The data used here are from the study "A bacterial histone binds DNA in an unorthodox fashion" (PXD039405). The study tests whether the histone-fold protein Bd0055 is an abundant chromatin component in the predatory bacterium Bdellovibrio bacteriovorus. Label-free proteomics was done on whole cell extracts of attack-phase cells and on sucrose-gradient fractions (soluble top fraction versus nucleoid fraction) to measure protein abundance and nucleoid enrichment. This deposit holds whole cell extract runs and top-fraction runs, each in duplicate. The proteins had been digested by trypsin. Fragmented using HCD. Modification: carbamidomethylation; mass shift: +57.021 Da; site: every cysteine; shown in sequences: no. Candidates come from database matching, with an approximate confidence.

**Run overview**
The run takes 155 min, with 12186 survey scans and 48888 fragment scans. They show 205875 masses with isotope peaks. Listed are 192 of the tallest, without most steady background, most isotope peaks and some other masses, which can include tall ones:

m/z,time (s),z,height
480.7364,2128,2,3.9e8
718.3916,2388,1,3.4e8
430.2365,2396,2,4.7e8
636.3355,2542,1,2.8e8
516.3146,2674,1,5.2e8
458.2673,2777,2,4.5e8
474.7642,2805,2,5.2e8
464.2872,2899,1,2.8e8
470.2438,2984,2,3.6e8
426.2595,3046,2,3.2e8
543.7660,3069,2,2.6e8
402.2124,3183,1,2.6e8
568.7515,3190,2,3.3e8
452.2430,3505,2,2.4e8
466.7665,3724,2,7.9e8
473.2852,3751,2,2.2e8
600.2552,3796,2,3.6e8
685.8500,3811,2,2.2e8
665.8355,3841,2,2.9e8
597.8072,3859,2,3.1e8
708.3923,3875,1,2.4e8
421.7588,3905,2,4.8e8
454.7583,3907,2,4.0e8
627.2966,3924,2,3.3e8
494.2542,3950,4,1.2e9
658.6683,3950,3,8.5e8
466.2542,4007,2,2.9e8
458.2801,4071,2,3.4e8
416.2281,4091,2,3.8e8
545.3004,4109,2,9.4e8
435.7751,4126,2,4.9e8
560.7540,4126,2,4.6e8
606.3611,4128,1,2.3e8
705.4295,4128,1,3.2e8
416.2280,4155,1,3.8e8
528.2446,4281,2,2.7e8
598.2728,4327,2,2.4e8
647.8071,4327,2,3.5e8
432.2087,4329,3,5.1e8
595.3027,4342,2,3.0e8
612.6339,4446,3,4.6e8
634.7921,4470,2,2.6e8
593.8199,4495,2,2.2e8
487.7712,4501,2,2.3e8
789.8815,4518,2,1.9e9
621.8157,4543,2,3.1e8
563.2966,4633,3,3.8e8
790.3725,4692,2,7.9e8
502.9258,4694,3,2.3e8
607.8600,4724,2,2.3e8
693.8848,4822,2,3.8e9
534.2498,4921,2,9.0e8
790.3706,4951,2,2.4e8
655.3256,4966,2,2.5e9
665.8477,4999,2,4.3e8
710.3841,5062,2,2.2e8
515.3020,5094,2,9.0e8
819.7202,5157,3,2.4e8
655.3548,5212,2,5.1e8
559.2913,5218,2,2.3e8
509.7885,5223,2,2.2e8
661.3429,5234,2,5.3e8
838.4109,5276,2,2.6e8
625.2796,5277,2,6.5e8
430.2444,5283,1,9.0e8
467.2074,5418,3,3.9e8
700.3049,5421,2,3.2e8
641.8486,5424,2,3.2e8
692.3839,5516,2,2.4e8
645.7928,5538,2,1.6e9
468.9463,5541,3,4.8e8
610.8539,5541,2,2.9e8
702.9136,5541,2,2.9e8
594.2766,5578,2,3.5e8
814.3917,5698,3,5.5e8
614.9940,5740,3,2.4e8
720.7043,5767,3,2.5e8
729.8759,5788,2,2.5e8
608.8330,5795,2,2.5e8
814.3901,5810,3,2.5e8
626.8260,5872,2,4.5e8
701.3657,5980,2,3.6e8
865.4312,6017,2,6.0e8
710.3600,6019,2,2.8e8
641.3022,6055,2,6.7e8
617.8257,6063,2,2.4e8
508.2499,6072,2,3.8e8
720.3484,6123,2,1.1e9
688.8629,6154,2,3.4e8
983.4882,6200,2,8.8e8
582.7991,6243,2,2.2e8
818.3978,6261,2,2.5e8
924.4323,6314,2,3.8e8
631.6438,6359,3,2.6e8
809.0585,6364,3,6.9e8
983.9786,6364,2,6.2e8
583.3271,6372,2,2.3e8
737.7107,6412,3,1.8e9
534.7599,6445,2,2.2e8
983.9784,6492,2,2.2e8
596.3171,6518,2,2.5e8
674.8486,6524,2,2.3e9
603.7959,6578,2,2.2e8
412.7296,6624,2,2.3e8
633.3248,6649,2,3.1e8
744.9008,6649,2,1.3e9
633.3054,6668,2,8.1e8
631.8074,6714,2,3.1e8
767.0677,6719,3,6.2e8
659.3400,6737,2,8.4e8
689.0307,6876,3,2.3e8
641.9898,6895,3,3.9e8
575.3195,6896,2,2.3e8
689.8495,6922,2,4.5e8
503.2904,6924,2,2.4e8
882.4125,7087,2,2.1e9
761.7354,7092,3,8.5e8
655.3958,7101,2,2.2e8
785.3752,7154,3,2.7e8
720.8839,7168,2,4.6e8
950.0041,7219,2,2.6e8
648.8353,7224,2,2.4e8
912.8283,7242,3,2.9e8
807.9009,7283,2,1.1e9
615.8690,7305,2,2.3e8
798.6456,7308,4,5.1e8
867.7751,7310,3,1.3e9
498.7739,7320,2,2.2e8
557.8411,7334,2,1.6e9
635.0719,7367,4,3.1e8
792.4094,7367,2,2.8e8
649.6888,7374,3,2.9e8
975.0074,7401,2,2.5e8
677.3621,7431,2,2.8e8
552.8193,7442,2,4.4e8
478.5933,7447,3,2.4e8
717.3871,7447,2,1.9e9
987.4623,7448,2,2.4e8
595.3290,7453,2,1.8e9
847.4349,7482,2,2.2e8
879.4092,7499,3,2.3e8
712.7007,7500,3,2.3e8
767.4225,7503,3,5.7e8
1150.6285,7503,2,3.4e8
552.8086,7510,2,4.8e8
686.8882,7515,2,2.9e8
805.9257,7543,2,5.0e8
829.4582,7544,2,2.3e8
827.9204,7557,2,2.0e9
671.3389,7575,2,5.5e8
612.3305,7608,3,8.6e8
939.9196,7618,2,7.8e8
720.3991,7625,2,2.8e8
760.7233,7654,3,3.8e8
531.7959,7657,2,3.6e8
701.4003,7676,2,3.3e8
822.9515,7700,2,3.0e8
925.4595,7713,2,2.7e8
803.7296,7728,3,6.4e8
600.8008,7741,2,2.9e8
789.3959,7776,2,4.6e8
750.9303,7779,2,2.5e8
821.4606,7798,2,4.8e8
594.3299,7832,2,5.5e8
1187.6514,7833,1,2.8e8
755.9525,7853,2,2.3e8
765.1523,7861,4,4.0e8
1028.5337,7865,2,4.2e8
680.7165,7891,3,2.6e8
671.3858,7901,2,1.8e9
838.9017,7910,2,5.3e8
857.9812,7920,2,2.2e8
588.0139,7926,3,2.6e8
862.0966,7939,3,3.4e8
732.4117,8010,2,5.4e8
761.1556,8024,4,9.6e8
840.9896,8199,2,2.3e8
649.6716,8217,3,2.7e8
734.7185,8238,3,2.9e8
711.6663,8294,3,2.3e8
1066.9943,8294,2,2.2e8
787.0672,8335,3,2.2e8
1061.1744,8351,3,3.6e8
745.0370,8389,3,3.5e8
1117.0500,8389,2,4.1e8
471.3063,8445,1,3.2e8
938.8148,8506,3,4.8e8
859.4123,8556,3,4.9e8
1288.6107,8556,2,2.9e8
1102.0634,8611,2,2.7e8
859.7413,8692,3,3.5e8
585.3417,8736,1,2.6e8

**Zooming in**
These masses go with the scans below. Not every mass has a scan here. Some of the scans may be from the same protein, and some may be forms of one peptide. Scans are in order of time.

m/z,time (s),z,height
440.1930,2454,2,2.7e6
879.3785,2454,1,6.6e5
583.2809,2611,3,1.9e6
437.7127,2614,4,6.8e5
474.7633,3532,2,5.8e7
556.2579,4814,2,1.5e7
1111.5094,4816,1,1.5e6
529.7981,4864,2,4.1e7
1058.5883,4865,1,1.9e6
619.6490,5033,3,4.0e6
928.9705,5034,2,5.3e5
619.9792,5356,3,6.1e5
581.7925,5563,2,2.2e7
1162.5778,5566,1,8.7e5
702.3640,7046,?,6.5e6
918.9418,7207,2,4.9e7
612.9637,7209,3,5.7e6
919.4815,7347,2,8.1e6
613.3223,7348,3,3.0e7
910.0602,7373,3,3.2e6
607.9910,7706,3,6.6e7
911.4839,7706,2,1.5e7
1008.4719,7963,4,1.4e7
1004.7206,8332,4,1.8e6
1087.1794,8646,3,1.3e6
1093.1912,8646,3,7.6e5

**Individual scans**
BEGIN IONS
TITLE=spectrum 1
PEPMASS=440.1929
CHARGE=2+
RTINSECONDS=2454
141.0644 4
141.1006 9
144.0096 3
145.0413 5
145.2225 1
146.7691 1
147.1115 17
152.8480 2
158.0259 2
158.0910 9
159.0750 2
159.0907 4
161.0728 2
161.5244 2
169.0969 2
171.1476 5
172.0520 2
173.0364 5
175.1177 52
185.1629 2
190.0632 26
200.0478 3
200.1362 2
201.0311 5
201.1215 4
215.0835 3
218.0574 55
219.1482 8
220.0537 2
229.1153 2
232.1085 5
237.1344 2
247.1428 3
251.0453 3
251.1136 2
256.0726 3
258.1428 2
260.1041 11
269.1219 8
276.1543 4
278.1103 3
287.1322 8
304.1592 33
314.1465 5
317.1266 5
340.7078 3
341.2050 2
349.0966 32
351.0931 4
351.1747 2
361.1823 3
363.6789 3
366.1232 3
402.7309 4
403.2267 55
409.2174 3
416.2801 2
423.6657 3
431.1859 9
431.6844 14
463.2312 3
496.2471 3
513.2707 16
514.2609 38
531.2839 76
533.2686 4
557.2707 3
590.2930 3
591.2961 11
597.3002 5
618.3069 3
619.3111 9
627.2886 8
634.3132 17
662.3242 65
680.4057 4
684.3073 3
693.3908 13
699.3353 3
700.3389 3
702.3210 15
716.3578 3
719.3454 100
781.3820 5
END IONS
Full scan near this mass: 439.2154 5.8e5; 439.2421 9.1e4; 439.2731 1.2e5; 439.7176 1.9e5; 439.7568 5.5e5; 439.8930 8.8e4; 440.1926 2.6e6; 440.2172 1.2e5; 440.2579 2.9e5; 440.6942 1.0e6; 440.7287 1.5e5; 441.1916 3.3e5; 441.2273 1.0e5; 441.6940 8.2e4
Peak annotations: 158.0910 y1-NH3+, 175.1177 y1+, 190.0632 a2+, 200.0478 b2-H2O+, 201.1215 internal-VE-CO, 218.0574 b2+, 229.1153 internal-VE, 232.1085 internal-MQ-CO, 260.1041 internal-MQ, 287.1322 y2-NH3+, 304.1592 y2+, 317.1266 internal-GMQ, 349.0966 b3+, 351.1747 y6-H2O++, 403.2267 y3+, 431.1859 precursor-H2O++, 513.2707 y4-H2O+, 514.2609 y4-NH3+, 531.2839 y4+, 662.3242 y5+, 702.3210 y6-NH3+, 719.3454 y6+
Hits:
1) CGMQVER (0.99)
From: Glutamine synthetase (glnA, Q6MR33)

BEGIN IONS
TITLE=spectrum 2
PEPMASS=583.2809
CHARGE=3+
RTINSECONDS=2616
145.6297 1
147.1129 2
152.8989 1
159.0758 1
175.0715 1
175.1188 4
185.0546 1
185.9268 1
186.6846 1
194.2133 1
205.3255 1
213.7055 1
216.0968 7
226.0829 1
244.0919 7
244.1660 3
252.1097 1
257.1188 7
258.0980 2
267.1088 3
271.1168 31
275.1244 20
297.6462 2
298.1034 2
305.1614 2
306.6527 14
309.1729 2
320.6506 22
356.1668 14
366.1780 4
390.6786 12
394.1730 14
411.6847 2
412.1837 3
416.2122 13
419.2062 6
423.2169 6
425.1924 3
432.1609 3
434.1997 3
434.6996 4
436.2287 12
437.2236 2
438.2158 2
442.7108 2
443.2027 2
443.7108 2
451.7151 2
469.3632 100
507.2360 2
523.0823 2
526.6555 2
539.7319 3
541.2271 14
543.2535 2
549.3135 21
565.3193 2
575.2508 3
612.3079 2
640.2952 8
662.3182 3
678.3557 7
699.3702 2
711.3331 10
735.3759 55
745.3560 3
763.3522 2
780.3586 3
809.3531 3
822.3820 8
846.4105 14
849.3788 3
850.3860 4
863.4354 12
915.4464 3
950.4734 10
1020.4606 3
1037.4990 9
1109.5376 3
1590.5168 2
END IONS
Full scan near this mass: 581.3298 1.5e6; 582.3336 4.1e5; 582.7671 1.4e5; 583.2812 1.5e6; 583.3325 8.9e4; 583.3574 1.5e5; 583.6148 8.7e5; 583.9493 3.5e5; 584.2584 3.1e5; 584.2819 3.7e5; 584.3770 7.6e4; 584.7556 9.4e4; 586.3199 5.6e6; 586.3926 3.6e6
Peak annotations: 159.0758 internal-AS, 175.0715 internal-SS, 175.1188 y1+, 216.0968 internal-SQ, 267.1088 internal-HE, 271.1168 b4++, 275.1244 b2+, 305.1614 y2-NH3+, 320.6506 b5++, 356.1668 b6++, 366.1780 internal-HEV, 390.6786 b7-H2O++, 394.1730 b3-H2O+, 412.1837 b3+, 419.2062 y3-NH3+, 423.2169 y7-H2O++, 434.1997 b8-H2O++, 436.2287 y3+, 443.2027 b8++, 507.2360 b9++, 541.2271 b4+, 549.3135 y4+, 640.2952 b5+, 678.3557 y5+, 711.3331 b6+, 735.3759 y6+, 780.3586 b7-H2O+, 846.4105 y7-NH3+, 863.4354 y7+, 950.4734 y8+, 1037.4990 y9+
Hits:
1) HHHEVASSQGEINFR (0.99)
From: Glutamine synthetase (glnA, Q6MR33)

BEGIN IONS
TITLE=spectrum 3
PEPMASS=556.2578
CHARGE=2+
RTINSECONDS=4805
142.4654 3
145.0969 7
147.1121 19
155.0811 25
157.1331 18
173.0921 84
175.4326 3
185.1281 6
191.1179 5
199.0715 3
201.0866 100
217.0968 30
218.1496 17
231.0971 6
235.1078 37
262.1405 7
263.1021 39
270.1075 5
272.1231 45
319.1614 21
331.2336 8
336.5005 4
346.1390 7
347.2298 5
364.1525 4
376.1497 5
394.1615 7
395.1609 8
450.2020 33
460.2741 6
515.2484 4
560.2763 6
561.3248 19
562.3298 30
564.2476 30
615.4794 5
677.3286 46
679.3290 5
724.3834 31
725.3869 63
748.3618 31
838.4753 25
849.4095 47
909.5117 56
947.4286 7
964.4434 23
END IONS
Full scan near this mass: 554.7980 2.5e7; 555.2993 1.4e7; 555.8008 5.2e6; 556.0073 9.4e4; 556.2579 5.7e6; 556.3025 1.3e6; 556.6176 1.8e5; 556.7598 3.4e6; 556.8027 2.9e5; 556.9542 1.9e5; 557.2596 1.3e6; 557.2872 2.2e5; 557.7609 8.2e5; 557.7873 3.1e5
Peak annotations: 147.1121 y1+, 235.1078 a2+, 262.1405 y2+, 263.1021 b2+, 319.1614 y3+, 346.1390 b3-H2O+, 364.1525 b3+, 450.2020 y4+, 564.2476 y5+, 677.3286 y6+, 748.3618 y7+, 849.4095 y8+, 947.4286 y9-NH3+, 964.4434 y9+
Hits:
1) FDTALNMGDK (0.99)
From: Glutamine synthetase (glnA, Q6MR33)

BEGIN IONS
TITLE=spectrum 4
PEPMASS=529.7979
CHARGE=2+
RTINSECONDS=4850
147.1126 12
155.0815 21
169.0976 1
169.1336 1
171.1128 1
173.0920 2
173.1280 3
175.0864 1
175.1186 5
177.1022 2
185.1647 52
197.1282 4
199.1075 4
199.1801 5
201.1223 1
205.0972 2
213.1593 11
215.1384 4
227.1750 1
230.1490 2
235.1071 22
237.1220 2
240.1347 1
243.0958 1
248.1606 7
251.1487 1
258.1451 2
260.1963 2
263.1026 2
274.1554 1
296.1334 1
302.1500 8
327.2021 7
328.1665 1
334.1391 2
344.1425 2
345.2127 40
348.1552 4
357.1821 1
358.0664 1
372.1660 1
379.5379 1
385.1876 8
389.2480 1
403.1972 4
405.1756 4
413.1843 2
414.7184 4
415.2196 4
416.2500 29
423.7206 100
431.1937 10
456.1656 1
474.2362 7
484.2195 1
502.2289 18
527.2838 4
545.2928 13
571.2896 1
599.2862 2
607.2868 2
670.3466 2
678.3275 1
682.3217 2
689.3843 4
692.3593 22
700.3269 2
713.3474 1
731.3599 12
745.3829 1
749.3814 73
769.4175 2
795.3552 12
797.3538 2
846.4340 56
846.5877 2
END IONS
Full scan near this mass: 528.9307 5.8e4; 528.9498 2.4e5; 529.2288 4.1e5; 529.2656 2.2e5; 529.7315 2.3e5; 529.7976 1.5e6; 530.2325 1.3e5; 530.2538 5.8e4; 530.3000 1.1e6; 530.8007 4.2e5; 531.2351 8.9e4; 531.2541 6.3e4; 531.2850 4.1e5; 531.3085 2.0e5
Peak annotations: 147.1126 y1+, 155.0815 internal-PG, 169.0976 internal-AP, 169.1336 internal-VP-CO, 171.1128 internal-PT-CO, 177.1022 internal-GF-CO, 185.1647 a2+, 197.1282 internal-VP, 199.1075 internal-PT, 205.0972 internal-GF, 213.1593 b2+, 230.1490 y2-H2O+, 248.1606 y2+, 302.1500 internal-PGF, 327.2021 y3-H2O+, 334.1391 internal-GFE, 345.2127 y3+, 348.1552 internal-FEA, 405.1756 internal-GFEA, 414.7184 y8-H2O++, 416.2500 y4+, 423.7206 y8++, 431.1937 internal-PGFE, 502.2289 internal-PGFEA, 527.2838 y5-H2O+, 545.2928 y5+, 692.3593 y6+, 749.3814 y7+, 846.4340 y8+
Hits:
1) LVPGFEAPTK (0.99)
From: Glutamine synthetase (glnA, Q6MR33)

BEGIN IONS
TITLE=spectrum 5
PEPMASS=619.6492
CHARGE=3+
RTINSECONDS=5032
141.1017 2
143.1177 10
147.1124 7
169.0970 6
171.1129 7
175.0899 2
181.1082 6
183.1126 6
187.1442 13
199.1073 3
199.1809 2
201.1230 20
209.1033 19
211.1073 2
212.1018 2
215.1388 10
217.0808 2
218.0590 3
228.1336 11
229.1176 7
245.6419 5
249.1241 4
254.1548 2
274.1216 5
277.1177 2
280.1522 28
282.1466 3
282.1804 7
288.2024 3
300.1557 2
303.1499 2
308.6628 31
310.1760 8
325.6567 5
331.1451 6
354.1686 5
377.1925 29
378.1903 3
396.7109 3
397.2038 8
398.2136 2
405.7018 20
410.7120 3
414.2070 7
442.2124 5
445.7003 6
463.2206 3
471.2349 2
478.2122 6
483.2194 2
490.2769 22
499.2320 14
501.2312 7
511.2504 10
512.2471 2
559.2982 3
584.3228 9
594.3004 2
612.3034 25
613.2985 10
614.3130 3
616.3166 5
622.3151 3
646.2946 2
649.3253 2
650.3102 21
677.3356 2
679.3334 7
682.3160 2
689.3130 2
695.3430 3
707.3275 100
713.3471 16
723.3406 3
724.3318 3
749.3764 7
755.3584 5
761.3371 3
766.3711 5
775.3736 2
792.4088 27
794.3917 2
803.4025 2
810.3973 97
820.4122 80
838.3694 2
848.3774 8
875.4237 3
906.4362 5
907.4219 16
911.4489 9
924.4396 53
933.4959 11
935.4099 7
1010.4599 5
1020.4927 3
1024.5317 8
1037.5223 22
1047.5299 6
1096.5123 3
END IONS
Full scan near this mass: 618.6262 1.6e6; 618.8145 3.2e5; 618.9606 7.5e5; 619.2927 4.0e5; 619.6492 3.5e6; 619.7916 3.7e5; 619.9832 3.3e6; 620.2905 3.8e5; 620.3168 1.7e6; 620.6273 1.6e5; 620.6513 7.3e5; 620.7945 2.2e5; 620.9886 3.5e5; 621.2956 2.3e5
Peak annotations: 141.1017 internal-AP-CO, 143.1177 internal-GI-CO, 147.1124 y1+, 169.0970 internal-AP, 171.1129 internal-GI, 181.1082 a2+, 199.1073 y3++, 209.1033 b2+, 212.1018 internal-NP, 218.0590 internal-CG, 228.1336 internal-IN, 245.6419 b5++, 274.1216 internal-LC, 282.1466 internal-PTT-H2O, 282.1804 internal-PAL, 300.1557 internal-PTT, 310.1760 y2+, 325.6567 b6++, 331.1451 internal-LCG, 354.1686 b7++, 377.1925 b4+, 397.2038 y3+, 405.7018 y7++, 410.7120 b8++, 442.2124 internal-PALC, 490.2769 b5+, 499.2320 internal-PALCG, 501.2312 internal-PTTNS, 511.2504 y4+, 612.3034 y5+, 614.3130 b12-H2O++, 622.3151 a6+, 650.3102 b6+, 679.3334 a7+, 689.3130 b7-H2O+, 707.3275 b7+, 713.3471 y6+, 810.3973 y7+, 820.4122 b8+, 906.4362 y8-H2O+, 907.4219 y8-NH3+, 924.4396 y8+, 933.4959 b9+, 1020.4927 y9-NH3+, 1037.5223 y9+, 1047.5299 b10+
Hits:
1) HAPALCGIINPTTNSYK (0.99)
From: Glutamine synthetase (glnA, Q6MR33)

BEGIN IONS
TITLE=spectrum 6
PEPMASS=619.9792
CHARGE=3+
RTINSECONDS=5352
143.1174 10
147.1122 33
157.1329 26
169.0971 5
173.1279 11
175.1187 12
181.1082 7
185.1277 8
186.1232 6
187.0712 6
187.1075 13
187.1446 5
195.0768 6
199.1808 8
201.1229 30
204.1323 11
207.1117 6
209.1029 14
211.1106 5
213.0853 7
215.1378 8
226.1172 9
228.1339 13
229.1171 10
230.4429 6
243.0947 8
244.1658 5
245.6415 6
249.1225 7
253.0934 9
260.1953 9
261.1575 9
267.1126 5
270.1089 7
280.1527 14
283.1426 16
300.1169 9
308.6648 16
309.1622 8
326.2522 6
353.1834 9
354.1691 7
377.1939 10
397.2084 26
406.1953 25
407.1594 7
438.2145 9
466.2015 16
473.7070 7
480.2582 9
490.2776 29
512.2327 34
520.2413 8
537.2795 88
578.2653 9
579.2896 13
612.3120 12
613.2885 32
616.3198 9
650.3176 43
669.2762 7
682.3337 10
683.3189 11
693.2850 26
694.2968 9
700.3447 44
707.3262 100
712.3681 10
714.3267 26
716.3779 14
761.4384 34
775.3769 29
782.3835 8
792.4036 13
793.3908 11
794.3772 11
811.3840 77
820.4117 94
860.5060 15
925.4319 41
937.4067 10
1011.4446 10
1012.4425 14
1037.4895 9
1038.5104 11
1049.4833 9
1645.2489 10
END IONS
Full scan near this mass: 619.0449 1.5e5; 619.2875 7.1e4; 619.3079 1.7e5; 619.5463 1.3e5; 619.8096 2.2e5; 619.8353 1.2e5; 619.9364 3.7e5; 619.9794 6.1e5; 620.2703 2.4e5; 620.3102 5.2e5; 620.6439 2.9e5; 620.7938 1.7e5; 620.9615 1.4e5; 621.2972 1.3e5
Compared with scan 5, the neutral mass is about 0.99 Da heavier. Shared peaks include scan 5's b5+, b5++, b6+, b7+, b7++, b8+, y1+ and y3+. Shifted by that mass, divided by the ion's charge: that scan's y4+ to 512.2327, y5+ to 613.2885, y6+ to 714.3267, y7+ to 811.3840, y7++ to 406.1953.
Peak annotations: 147.1122 y1+, 157.1329 internal-AL-CO, 169.0971 internal-AP, 181.1082 a2+, 185.1277 internal-AL, 209.1029 b2+, 228.1339 internal-IN, 245.6415 b5++, 354.1691 b7++, 377.1939 b4+, 397.2084 y3+, 406.1953 y7++, 490.2776 b5+, 512.2327 y4+, 613.2885 y5+, 650.3176 b6+, 707.3262 b7+, 714.3267 y6+, 811.3840 y7+, 820.4117 b8+, 925.4319 y8+, 1038.5104 y9+
Hits:
1) HAPALCGIINPTTN(deam)SYK (0.99)
From: Glutamine synthetase (glnA, Q6MR33)

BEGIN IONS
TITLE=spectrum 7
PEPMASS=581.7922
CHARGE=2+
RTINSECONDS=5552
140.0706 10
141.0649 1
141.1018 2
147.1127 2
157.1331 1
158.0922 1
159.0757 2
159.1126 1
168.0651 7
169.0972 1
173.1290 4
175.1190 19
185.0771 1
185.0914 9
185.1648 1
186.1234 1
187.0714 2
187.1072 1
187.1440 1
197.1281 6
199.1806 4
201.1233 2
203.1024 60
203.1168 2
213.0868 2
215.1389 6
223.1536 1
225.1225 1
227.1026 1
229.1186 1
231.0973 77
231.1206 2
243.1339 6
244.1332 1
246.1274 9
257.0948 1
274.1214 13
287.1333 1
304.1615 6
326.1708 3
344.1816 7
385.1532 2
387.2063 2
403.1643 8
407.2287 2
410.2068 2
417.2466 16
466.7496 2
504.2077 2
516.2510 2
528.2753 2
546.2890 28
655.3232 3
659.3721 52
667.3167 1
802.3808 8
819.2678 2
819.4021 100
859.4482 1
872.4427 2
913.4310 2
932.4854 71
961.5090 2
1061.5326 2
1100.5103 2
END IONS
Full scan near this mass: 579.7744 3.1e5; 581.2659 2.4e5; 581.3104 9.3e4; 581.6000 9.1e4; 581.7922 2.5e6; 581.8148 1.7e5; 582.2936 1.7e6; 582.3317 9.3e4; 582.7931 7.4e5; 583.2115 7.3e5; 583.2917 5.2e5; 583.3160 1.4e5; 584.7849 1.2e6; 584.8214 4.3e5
Peak annotations: 158.0922 y1-NH3+, 175.1190 y1+, 203.1024 a2+, 213.0868 b2-H2O+, 215.1389 internal-EI-CO, 225.1225 internal-EI-H2O, 231.0973 b2+, 243.1339 internal-EI, 246.1274 internal-IC-CO, 274.1214 internal-IC, 287.1333 y2-NH3+, 304.1615 y2+, 326.1708 b3-H2O+, 344.1816 b3+, 385.1532 internal-EIC-H2O, 387.2063 internal-ICL, 403.1643 internal-EIC, 410.2068 y6++, 417.2466 y3+, 466.7496 y7++, 504.2077 b4+, 516.2510 internal-EICL, 528.2753 y4-H2O+, 546.2890 y4+, 659.3721 y5+, 802.3808 y6-NH3+, 819.4021 y6+, 932.4854 y7+, 1061.5326 y8+
Hits:
1) TEICLELER (0.99)
From: Glutamine synthetase (glnA, Q6MR33)

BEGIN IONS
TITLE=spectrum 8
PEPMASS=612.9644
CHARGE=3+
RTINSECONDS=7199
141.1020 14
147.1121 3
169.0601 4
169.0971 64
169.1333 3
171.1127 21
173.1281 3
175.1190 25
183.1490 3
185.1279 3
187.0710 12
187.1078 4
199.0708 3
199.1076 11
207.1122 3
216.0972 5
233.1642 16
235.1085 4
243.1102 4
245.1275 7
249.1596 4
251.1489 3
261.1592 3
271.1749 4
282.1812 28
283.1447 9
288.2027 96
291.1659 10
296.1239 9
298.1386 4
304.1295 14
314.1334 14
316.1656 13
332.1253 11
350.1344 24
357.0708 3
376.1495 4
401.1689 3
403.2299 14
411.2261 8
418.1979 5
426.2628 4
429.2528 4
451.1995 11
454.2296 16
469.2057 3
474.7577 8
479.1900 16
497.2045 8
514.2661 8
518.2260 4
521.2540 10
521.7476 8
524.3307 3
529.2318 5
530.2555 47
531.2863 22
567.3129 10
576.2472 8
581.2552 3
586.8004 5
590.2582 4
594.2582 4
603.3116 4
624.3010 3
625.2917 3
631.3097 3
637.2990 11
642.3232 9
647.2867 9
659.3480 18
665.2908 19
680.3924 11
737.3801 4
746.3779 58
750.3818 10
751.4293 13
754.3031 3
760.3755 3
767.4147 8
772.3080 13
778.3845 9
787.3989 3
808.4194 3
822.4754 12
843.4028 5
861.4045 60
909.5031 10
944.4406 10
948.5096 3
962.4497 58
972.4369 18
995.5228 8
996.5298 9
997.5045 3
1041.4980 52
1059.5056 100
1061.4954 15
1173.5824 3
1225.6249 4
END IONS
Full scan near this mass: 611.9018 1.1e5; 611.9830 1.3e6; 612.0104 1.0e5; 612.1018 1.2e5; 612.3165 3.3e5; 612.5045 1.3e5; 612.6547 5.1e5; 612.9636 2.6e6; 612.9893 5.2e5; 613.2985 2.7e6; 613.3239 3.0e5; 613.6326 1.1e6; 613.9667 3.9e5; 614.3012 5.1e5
Peak annotations: 141.1020 internal-PA-CO, 169.0601 b2-H2O+, 169.0971 internal-PA, 171.1127 internal-PT-CO, 175.1190 y1+, 185.1279 internal-AL, 187.0710 b2+, 199.1076 internal-PT, 216.0972 internal-SQ, 245.1275 internal-FP, 271.1749 y2-NH3+, 282.1812 internal-PAL, 288.2027 y2+, 296.1239 internal-PTD-H2O, 314.1334 internal-PTD, 316.1656 internal-FPA, 332.1253 b3-H2O+, 350.1344 b3+, 401.1689 internal-PTDS, 403.2299 y3+, 469.2057 a4+, 479.1900 b4-H2O+, 497.2045 b4+, 514.2661 y4-NH3+, 521.2540 y9-H2O++, 521.7476 y9-NH3++, 530.2555 y9++, 531.2863 y4+, 576.2472 b5-H2O+, 586.8004 y10++, 594.2582 b5+, 637.2990 a6+, 642.3232 y5-NH3+, 647.2867 b6-H2O+, 659.3480 y5+, 665.2908 b6+, 746.3779 y6+, 750.3818 a7+, 778.3845 b7+, 843.4028 y7-H2O+, 861.4045 y7+, 944.4406 y8-H2O+, 962.4497 y8+, 1041.4980 y9-H2O+, 1059.5056 y9+, 1225.6249 y11-H2O+
Hits:
1) EGYFPALPTDSQQDLR (0.99)
From: Glutamine synthetase (glnA, Q6MR33)

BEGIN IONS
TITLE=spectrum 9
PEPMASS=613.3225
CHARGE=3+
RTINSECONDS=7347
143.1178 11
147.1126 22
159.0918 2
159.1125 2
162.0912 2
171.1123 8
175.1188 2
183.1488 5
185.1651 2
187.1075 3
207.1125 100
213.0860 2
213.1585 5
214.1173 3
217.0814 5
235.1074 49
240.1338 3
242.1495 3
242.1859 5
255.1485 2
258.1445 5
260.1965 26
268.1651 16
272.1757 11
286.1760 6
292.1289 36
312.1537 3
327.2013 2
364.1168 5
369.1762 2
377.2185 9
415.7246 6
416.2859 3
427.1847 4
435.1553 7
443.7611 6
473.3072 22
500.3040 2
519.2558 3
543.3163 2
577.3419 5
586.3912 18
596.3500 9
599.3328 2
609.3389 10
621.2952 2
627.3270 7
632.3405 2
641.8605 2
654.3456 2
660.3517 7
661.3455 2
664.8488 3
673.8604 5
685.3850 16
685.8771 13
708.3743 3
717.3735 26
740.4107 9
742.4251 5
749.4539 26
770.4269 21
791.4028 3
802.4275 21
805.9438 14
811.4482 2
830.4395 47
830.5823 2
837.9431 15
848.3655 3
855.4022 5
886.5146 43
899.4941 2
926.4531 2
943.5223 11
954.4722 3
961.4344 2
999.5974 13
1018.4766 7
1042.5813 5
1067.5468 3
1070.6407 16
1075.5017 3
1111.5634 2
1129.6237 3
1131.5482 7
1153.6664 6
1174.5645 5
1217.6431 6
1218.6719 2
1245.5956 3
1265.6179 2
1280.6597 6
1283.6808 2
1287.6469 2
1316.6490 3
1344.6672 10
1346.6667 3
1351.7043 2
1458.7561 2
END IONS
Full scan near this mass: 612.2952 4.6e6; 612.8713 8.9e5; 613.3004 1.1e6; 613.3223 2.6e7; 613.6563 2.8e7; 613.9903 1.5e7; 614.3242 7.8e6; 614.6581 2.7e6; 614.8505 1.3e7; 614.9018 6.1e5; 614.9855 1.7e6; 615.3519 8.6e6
Peak annotations: 143.1178 internal-GL-CO, 147.1126 y1+, 171.1123 internal-GL, 185.1651 internal-VL-CO, 207.1125 a2+, 213.1585 internal-VL, 214.1173 internal-GGV, 217.0814 internal-SE, 235.1074 b2+, 240.1338 internal-GLS-H2O, 242.1495 internal-AGL, 242.1859 y2-H2O+, 258.1445 internal-GLS, 260.1965 y2+, 292.1289 b3+, 327.2013 internal-IGGV, 364.1168 internal-SEM(ox), 416.2859 y4+, 435.1553 internal-SEM(ox)A, 443.7611 y8++, 473.3072 y5+, 500.3040 y9++, 577.3419 y11-CH4SO++, 586.3912 y6+, 609.3389 y11++, 641.8605 y12-CH4SO++, 664.8488 y12-H2O++, 673.8604 y12++, 708.3743 y13-H2O++, 717.3735 y13++, 749.4539 y7+, 770.4269 y15-CH4SO++, 802.4275 y15++, 805.9438 y16-CH4SO++, 837.9431 y16++, 886.5146 y8+, 999.5974 y9+, 1070.6407 y10+, 1153.6664 y11-CH4SO+
Hits:
1) YAGLSEM(ox)ALHYIGGVLK (0.99)
From: Glutamine synthetase (glnA, Q6MR33)

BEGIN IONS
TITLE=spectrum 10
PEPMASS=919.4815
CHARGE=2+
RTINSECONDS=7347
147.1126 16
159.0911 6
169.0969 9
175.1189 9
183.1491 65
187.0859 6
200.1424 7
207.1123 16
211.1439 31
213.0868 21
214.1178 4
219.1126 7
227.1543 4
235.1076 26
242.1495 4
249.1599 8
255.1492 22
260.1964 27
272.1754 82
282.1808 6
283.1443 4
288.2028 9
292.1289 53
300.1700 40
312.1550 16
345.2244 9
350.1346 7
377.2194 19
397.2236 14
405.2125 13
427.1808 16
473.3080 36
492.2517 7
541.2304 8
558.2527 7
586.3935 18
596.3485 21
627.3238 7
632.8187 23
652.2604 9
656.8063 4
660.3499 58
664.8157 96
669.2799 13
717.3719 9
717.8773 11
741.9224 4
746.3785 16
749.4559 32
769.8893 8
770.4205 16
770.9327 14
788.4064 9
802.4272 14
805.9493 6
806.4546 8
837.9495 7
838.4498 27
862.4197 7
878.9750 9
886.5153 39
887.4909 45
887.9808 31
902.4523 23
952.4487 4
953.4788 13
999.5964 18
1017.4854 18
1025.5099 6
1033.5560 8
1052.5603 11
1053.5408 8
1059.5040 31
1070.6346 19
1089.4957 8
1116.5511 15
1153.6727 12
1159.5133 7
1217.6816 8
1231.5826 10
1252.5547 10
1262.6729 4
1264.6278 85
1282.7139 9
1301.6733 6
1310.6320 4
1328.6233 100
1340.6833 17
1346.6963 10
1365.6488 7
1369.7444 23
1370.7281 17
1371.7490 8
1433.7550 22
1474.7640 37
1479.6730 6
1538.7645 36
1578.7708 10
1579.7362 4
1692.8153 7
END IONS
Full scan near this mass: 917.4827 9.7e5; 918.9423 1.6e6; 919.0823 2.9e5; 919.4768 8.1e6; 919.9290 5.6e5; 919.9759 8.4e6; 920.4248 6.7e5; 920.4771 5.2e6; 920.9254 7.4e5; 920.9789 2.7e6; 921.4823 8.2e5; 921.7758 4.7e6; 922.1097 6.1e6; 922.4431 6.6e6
The same neutral mass as scan 9, in a different charge state and at about the same time. Recurring here: scan 9's y6+, y7+, y8+, y9+, y10+, y13++, y15++ and y16++.
Peak annotations: 147.1126 y1+, 207.1123 a2+, 214.1178 internal-GGV, 235.1076 b2+, 242.1495 internal-AGL, 260.1964 y2+, 292.1289 b3+, 377.2194 a4+, 405.2125 b4+, 473.3080 y5+, 492.2517 b5+, 586.3935 y6+, 717.3719 y13++, 717.8773 y13++ isotope, 749.4559 y7+, 802.4272 y15++, 805.9493 y16-CH4SO++, 806.4546 y16-CH4SO++ isotope, 837.9495 y16++, 886.5153 y8+, 952.4487 b9+, 999.5964 y9+, 1025.5099 b10-CH4SO+, 1070.6346 y10+, 1089.4957 b10+, 1153.6727 y11-CH4SO+, 1217.6816 y11+, 1252.5547 b11+, 1282.7139 y12-CH4SO+, 1346.6963 y12+, 1365.6488 b12+, 1369.7444 y13-CH4SO+, 1433.7550 y13+, 1479.6730 b14+, 1578.7708 b15+
Hits:
1) YAGLSEM(ox)ALHYIGGVLK (0.99)
From: Glutamine synthetase (glnA, Q6MR33)

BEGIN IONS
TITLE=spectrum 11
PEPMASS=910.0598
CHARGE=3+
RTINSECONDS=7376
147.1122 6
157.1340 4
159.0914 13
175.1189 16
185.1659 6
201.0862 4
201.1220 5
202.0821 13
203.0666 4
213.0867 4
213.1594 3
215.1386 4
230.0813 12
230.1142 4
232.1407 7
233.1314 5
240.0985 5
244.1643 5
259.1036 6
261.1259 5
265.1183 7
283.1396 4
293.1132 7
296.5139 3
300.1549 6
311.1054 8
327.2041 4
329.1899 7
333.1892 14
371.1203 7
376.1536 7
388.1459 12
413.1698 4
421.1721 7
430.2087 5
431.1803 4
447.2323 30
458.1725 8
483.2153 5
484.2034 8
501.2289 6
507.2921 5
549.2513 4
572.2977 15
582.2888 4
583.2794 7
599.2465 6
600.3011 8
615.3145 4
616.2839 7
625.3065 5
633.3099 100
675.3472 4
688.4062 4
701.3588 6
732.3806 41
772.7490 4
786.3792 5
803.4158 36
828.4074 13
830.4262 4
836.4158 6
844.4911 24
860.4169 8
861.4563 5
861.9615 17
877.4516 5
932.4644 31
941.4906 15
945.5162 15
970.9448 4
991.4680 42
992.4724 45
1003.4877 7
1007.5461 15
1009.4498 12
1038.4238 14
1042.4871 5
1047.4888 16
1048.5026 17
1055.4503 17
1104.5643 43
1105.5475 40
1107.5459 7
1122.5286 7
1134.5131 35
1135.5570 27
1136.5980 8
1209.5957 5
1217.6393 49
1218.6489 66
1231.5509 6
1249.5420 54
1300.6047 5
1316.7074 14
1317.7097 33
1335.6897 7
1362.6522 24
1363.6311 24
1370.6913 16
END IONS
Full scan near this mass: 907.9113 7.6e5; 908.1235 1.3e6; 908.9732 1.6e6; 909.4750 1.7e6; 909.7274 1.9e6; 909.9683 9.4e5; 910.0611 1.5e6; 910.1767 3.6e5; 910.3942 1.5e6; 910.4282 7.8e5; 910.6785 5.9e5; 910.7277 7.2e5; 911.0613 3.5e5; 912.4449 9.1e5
Peak annotations: 159.0914 immonium W, 175.1189 y1+, 232.1407 y2+, 265.1183 a2+, 293.1132 b2+, 300.1549 internal-EAV, 333.1892 y3+, 376.1536 internal-M(ox)ID, 421.1721 b3+, 430.2087 y4-NH3+, 431.1803 internal-IDSD, 447.2323 y4+, 458.1725 internal-FYM(ox), 616.2839 y5-NH3+, 633.3099 y5+, 732.3806 y6+, 803.4158 y7+, 932.4644 y8+, 1038.4238 b9-NH3+, 1047.4888 y9+, 1055.4503 b9+, 1134.5131 y10+, 1249.5420 y11+
Hits:
1) YEQTNNSAFYM(ox)IDSDEAVWNTGR via the M+1 peak (0.98)
From: Glutamine synthetase (glnA, Q6MR33)

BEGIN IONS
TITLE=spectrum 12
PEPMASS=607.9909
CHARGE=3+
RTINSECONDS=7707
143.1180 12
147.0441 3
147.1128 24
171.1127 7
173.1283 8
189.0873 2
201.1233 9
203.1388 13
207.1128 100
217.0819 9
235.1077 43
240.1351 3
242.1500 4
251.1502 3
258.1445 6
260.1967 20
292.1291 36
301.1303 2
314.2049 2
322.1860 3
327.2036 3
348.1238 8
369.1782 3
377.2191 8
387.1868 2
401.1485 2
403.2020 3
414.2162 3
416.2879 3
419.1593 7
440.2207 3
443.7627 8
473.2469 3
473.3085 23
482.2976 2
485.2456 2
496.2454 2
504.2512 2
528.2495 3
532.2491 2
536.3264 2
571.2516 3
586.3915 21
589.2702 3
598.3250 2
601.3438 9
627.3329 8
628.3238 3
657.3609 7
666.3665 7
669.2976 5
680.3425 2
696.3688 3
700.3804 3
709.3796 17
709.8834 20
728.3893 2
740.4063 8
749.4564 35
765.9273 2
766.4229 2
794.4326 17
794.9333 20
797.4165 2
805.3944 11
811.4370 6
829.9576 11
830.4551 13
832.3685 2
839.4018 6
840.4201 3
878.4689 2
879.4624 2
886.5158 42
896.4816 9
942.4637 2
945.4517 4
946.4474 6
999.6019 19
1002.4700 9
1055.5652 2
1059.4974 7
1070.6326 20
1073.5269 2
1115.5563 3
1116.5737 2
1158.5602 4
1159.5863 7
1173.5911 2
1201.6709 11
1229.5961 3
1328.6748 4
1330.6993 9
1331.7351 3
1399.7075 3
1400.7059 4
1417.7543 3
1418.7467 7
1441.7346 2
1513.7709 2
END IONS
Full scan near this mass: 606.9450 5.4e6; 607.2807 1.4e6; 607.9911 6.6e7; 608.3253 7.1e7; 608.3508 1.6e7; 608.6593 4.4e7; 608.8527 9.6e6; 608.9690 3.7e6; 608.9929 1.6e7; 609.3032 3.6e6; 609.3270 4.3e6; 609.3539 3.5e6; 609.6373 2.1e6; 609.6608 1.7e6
Against scan 9, this peptide measures about 15.99 Da lighter. The peaks in common include scan 9's y4+, y5+, y6+, y7+, y8+, y8++, y9+ and y10+. Moved by the same mass, divided by the ion's charge: scan 9's y11++ to 601.3438, y13++ to 709.3796, y15++ to 794.4326, y16++ to 829.9576.
Peak annotations: 143.1180 internal-GL-CO, 147.1128 y1+, 171.1127 internal-GL, 173.1283 internal-LS-CO, 189.0873 internal-SE-CO, 201.1233 internal-LS, 207.1128 a2+, 217.0819 internal-SE, 235.1077 b2+, 240.1351 internal-GLS-H2O, 242.1500 internal-AGL, 251.1502 internal-LH, 258.1445 internal-GLS, 260.1967 y2+, 292.1291 b3+, 301.1303 internal-HY, 322.1860 internal-ALH, 327.2036 internal-IGGV, 348.1238 internal-SEM, 387.1868 internal-GLSE, 414.2162 internal-LHY, 416.2879 y4+, 419.1593 internal-SEMA, 443.7627 y8++, 473.3085 y5+, 528.2495 b10-H2O++, 586.3915 y6+, 601.3438 y11++, 700.3804 y13-H2O++, 709.3796 y13++, 709.8834 y13++ isotope, 749.4564 y7+, 765.9273 y14++, 766.4229 y14++ isotope, 794.4326 y15++, 794.9333 y15++ isotope, 829.9576 y16++, 830.4551 y16++ isotope, 886.5158 y8+, 999.6019 y9+, 1070.6326 y10+, 1201.6709 y11+, 1417.7543 y13+
Hits:
1) YAGLSEMALHYIGGVLK (0.99)
From: Glutamine synthetase (glnA, Q6MR33)

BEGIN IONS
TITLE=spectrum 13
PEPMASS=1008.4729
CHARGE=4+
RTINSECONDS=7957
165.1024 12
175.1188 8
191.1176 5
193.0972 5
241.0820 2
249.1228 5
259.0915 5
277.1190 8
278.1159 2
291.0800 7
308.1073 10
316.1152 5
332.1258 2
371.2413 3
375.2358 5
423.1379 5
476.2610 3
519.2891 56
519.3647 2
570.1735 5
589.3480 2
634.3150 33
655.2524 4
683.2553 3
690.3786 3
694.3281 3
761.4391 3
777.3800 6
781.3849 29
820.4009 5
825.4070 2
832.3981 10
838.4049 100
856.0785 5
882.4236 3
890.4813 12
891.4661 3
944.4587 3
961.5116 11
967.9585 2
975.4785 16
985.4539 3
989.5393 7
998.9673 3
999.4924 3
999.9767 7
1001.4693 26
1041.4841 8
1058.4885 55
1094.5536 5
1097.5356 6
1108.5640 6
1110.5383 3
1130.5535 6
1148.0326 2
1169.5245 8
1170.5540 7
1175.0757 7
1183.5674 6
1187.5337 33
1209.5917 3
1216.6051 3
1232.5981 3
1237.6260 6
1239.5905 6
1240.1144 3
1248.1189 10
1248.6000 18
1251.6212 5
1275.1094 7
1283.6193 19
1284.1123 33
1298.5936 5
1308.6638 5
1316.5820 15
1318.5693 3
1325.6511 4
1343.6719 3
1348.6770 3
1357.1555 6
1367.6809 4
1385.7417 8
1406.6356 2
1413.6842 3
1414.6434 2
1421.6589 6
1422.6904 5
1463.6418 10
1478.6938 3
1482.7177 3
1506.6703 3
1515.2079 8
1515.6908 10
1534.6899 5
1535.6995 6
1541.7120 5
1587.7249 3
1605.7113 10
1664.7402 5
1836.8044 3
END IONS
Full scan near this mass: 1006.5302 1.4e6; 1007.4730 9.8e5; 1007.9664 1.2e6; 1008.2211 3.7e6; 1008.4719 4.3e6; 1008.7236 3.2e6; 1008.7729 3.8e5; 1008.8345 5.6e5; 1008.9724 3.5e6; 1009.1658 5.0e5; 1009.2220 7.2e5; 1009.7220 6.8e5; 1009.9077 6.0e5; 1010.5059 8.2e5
Peak annotations: 175.1188 y1+, 241.0820 internal-EE-H2O, 249.1228 internal-FE-CO, 259.0915 internal-EE, 277.1190 internal-FE, 278.1159 internal-GYG, 308.1073 b2+, 316.1152 internal-EEG, 375.2358 y3+, 423.1379 b3+, 476.2610 internal-PLHQ, 519.2891 y5+, 570.1735 b4+, 589.3480 internal-PLHQL, 634.3150 y6+, 683.2553 b5+, 694.3281 b17+++, 781.3849 y7+, 820.4009 y8-H2O+, 832.3981 b21+++, 838.4049 y8+, 856.0785 b22+++, 967.9585 b16-H2O++, 1001.4693 y9+, 1058.4885 y10+, 1097.5356 b18++, 1169.5245 y11-H2O+, 1175.0757 b20-NH3++, 1183.5674 b20++, 1187.5337 y11+, 1239.5905 b21-NH3++, 1248.1189 b21++, 1275.1094 b22-NH3++, 1283.6193 b22++, 1284.1123 b22++ isotope, 1316.5820 y12+, 1357.1555 b23++, 1421.6589 b24++, 1463.6418 y13+, 1506.6703 b12+, 1534.6899 y14+, 1535.6995 y14+ isotope, 1541.7120 b13-CH4SO+, 1587.7249 b13-H2O+, 1605.7113 b13+
Hits:
1) FCDM(ox)LGTWQHLTVPLHQLTAEAFEEGYGFDGSSIR via the M+2 peak (0.98)
From: Glutamine synthetase (glnA, Q6MR33)

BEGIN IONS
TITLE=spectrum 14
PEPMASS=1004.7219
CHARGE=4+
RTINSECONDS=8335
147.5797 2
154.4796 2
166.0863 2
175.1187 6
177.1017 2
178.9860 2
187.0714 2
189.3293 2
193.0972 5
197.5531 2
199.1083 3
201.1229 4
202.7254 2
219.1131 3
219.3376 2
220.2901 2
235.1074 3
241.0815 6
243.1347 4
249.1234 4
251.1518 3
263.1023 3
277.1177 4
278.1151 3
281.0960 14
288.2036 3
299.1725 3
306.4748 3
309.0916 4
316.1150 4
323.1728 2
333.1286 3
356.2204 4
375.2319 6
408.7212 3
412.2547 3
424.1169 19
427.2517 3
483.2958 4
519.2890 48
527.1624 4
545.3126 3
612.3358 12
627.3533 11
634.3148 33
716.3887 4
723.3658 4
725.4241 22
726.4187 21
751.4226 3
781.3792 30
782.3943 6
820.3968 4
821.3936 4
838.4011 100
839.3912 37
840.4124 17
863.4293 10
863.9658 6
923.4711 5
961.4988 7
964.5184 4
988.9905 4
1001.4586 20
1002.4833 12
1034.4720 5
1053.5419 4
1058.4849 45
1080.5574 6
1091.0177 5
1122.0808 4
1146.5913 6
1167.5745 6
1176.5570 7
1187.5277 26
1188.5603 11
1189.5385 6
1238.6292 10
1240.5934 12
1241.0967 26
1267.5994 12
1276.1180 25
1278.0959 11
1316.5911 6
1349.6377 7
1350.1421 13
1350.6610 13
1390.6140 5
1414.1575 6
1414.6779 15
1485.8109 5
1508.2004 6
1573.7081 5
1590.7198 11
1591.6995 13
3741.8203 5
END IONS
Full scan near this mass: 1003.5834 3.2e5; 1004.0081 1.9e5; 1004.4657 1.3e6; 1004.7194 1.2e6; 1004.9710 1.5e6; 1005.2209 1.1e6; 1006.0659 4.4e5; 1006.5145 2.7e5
Peak annotations: 175.1187 y1+, 187.0714 internal-EG, 201.1229 internal-TV, 219.1131 internal-AF, 235.1074 internal-FD-CO, 249.1234 internal-FE-CO, 251.1518 internal-HL, 263.1023 internal-FD, 277.1177 internal-FE, 278.1151 internal-GYG, 288.2036 y2+, 316.1150 internal-EEG, 375.2319 y3+, 519.2890 y5+, 634.3148 y6+, 781.3792 y7+, 820.3968 y8-H2O+, 821.3936 y8-NH3+, 838.4011 y8+, 1001.4586 y9+, 1058.4849 y10+, 1167.5745 b20-NH3++, 1187.5277 y11+, 1240.5934 b21++, 1241.0967 b21++ isotope, 1267.5994 b22-NH3++, 1276.1180 b22++, 1316.5911 y12+, 1349.6377 b23++, 1350.1421 b23++ isotope, 1390.6140 b11+, 1414.1575 b24++, 1573.7081 b13-NH3+, 1590.7198 b13+
Hits:
1) FCDMLGTWQ(deam)HLTVPLHQLTAEAFEEGYGFDGSSIR via the M+2 peak (0.75)
2) FCDMLGTWQHLTVPLHQ(deam)LTAEAFEEGYGFDGSSIR via the M+2 peak (0.15)
From: Glutamine synthetase (glnA, Q6MR33)

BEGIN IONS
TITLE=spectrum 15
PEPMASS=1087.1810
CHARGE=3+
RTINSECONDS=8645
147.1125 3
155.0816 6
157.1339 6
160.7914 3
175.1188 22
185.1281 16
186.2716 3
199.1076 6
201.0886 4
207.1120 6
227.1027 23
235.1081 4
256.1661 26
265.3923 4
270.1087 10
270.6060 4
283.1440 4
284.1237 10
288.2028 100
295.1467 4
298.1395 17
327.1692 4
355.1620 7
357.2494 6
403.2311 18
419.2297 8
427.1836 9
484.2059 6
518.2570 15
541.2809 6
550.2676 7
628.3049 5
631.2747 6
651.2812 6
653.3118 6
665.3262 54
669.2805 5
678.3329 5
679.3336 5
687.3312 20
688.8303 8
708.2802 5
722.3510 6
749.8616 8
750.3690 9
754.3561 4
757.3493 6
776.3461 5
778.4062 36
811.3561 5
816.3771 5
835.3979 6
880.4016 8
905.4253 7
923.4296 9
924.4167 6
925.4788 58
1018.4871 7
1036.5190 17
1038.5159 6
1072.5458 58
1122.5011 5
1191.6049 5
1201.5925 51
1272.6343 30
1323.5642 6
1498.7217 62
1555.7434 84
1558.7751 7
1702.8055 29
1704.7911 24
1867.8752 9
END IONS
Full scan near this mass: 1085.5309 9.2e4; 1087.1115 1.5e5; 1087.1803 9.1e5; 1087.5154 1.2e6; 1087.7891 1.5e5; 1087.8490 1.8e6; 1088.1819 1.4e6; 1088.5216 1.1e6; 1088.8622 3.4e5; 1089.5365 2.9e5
Peak annotations: 155.0816 internal-GP, 157.1339 a2+, 175.1188 y1+, 185.1281 b2+, 199.1076 internal-PE-CO, 201.0886 internal-EA, 207.1120 internal-AY-CO, 227.1027 internal-PE, 235.1081 internal-AY, 256.1661 b3+, 284.1237 internal-GPE, 288.2028 y2+, 295.1467 internal-FF, 298.1395 internal-PEA, 355.1620 internal-GPEA, 403.2311 y3+, 419.2297 b4+, 427.1836 internal-PEAE, 518.2570 y4+, 550.2676 b5+, 628.3049 y10-NH3++, 665.3262 y5+, 678.3329 b6+, 749.8616 y12++, 750.3690 y12++ isotope, 778.4062 y6+, 905.4253 b9-H2O+, 923.4296 b9+, 925.4788 y7+, 1036.5190 b10+, 1072.5458 y8+, 1201.5925 y9+, 1272.6343 y10+, 1498.7217 y12+, 1555.7434 y13+, 1702.8055 y14+, 1704.7911 b16+
Hits:
1) AIAYMQSTGIADTAYFGPEAEFFIFDDIR (0.99)
From: Glutamine synthetase (glnA, Q6MR33)

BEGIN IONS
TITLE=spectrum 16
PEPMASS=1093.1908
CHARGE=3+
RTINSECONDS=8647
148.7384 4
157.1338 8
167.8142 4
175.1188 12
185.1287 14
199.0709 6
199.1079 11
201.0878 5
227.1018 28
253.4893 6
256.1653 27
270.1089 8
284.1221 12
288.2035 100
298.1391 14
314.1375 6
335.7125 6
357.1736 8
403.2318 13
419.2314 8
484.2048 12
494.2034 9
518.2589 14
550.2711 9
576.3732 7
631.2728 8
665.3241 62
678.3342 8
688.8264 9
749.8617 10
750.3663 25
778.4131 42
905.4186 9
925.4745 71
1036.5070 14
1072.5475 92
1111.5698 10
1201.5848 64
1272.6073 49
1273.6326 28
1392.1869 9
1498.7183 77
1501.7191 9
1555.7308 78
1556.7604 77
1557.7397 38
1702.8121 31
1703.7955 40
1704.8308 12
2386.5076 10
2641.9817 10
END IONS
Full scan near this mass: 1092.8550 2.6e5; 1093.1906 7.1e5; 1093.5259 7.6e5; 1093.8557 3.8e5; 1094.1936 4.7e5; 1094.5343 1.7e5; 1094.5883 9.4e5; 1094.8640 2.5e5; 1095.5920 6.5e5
Peak annotations: 157.1338 a2+, 175.1188 y1+, 185.1287 b2+, 199.1079 internal-PE-CO, 201.0878 internal-EA, 227.1018 internal-PE, 256.1653 b3+, 284.1221 internal-GPE, 288.2035 y2+, 298.1391 internal-PEA, 357.1736 internal-GIAD, 403.2318 y3+, 419.2314 b4+, 518.2589 y4+, 665.3241 y5+, 749.8617 y12++, 750.3663 y12++ isotope, 778.4131 y6+, 925.4745 y7+, 1072.5475 y8+, 1201.5848 y9+, 1272.6073 y10+, 1498.7183 y12+, 1555.7308 y13+, 1702.8121 y14+
Hits:
1) AIAYM(ox)QSTGIADTAYFGPEAEFFIFDDIR via the M+2 peak (0.90)
From: Glutamine synthetase (glnA, Q6MR33)

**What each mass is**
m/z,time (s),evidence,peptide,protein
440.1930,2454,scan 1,CGMQVER,glnA
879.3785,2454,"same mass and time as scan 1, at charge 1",CGMQVER,glnA
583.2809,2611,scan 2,HHHEVASSQGEINFR,glnA
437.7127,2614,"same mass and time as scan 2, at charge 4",HHHEVASSQGEINFR,glnA
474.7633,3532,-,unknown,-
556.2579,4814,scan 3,FDTALNMGDK,glnA
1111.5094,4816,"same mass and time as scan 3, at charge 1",FDTALNMGDK,glnA
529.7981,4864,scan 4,LVPGFEAPTK,glnA
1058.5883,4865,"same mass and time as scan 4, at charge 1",LVPGFEAPTK,glnA
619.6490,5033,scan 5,HAPALCGIINPTTNSYK,glnA
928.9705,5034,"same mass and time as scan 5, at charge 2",HAPALCGIINPTTNSYK,glnA
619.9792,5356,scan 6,HAPALCGIINPTTN(deam)SYK,glnA
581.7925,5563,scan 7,TEICLELER,glnA
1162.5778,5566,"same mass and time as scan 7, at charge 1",TEICLELER,glnA
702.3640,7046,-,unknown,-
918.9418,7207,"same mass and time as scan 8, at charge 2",EGYFPALPTDSQQDLR,glnA
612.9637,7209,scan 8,EGYFPALPTDSQQDLR,glnA
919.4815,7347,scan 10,YAGLSEM(ox)ALHYIGGVLK,glnA
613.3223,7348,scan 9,YAGLSEM(ox)ALHYIGGVLK,glnA
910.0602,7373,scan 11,YEQTNNSAFYM(ox)IDSDEAVWNTGR via the M+1 peak,glnA
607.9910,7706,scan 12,YAGLSEMALHYIGGVLK,glnA
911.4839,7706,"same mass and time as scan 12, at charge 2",YAGLSEMALHYIGGVLK,glnA
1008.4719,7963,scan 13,FCDM(ox)LGTWQHLTVPLHQLTAEAFEEGYGFDGSSIR via the M+2 peak,glnA
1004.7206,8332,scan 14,FCDMLGTWQ(deam)HLTVPLHQLTAEAFEEGYGFDGSSIR via the M+2 peak (uncertain),glnA
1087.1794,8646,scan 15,AIAYMQSTGIADTAYFGPEAEFFIFDDIR,glnA
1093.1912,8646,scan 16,AIAYM(ox)QSTGIADTAYFGPEAEFFIFDDIR via the M+2 peak,glnA

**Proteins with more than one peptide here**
- Scans 1, 2, 3, 4, 5, 6, 7, 8, 9, 10, 11, 12, 13, 14, 15 and 16: 11 peptides of Glutamine synthetase (glnA, Q6MR33). These scans cover residues 22-56, 112-163, 178-234, 287-320 and 322-331 of its 470 residues.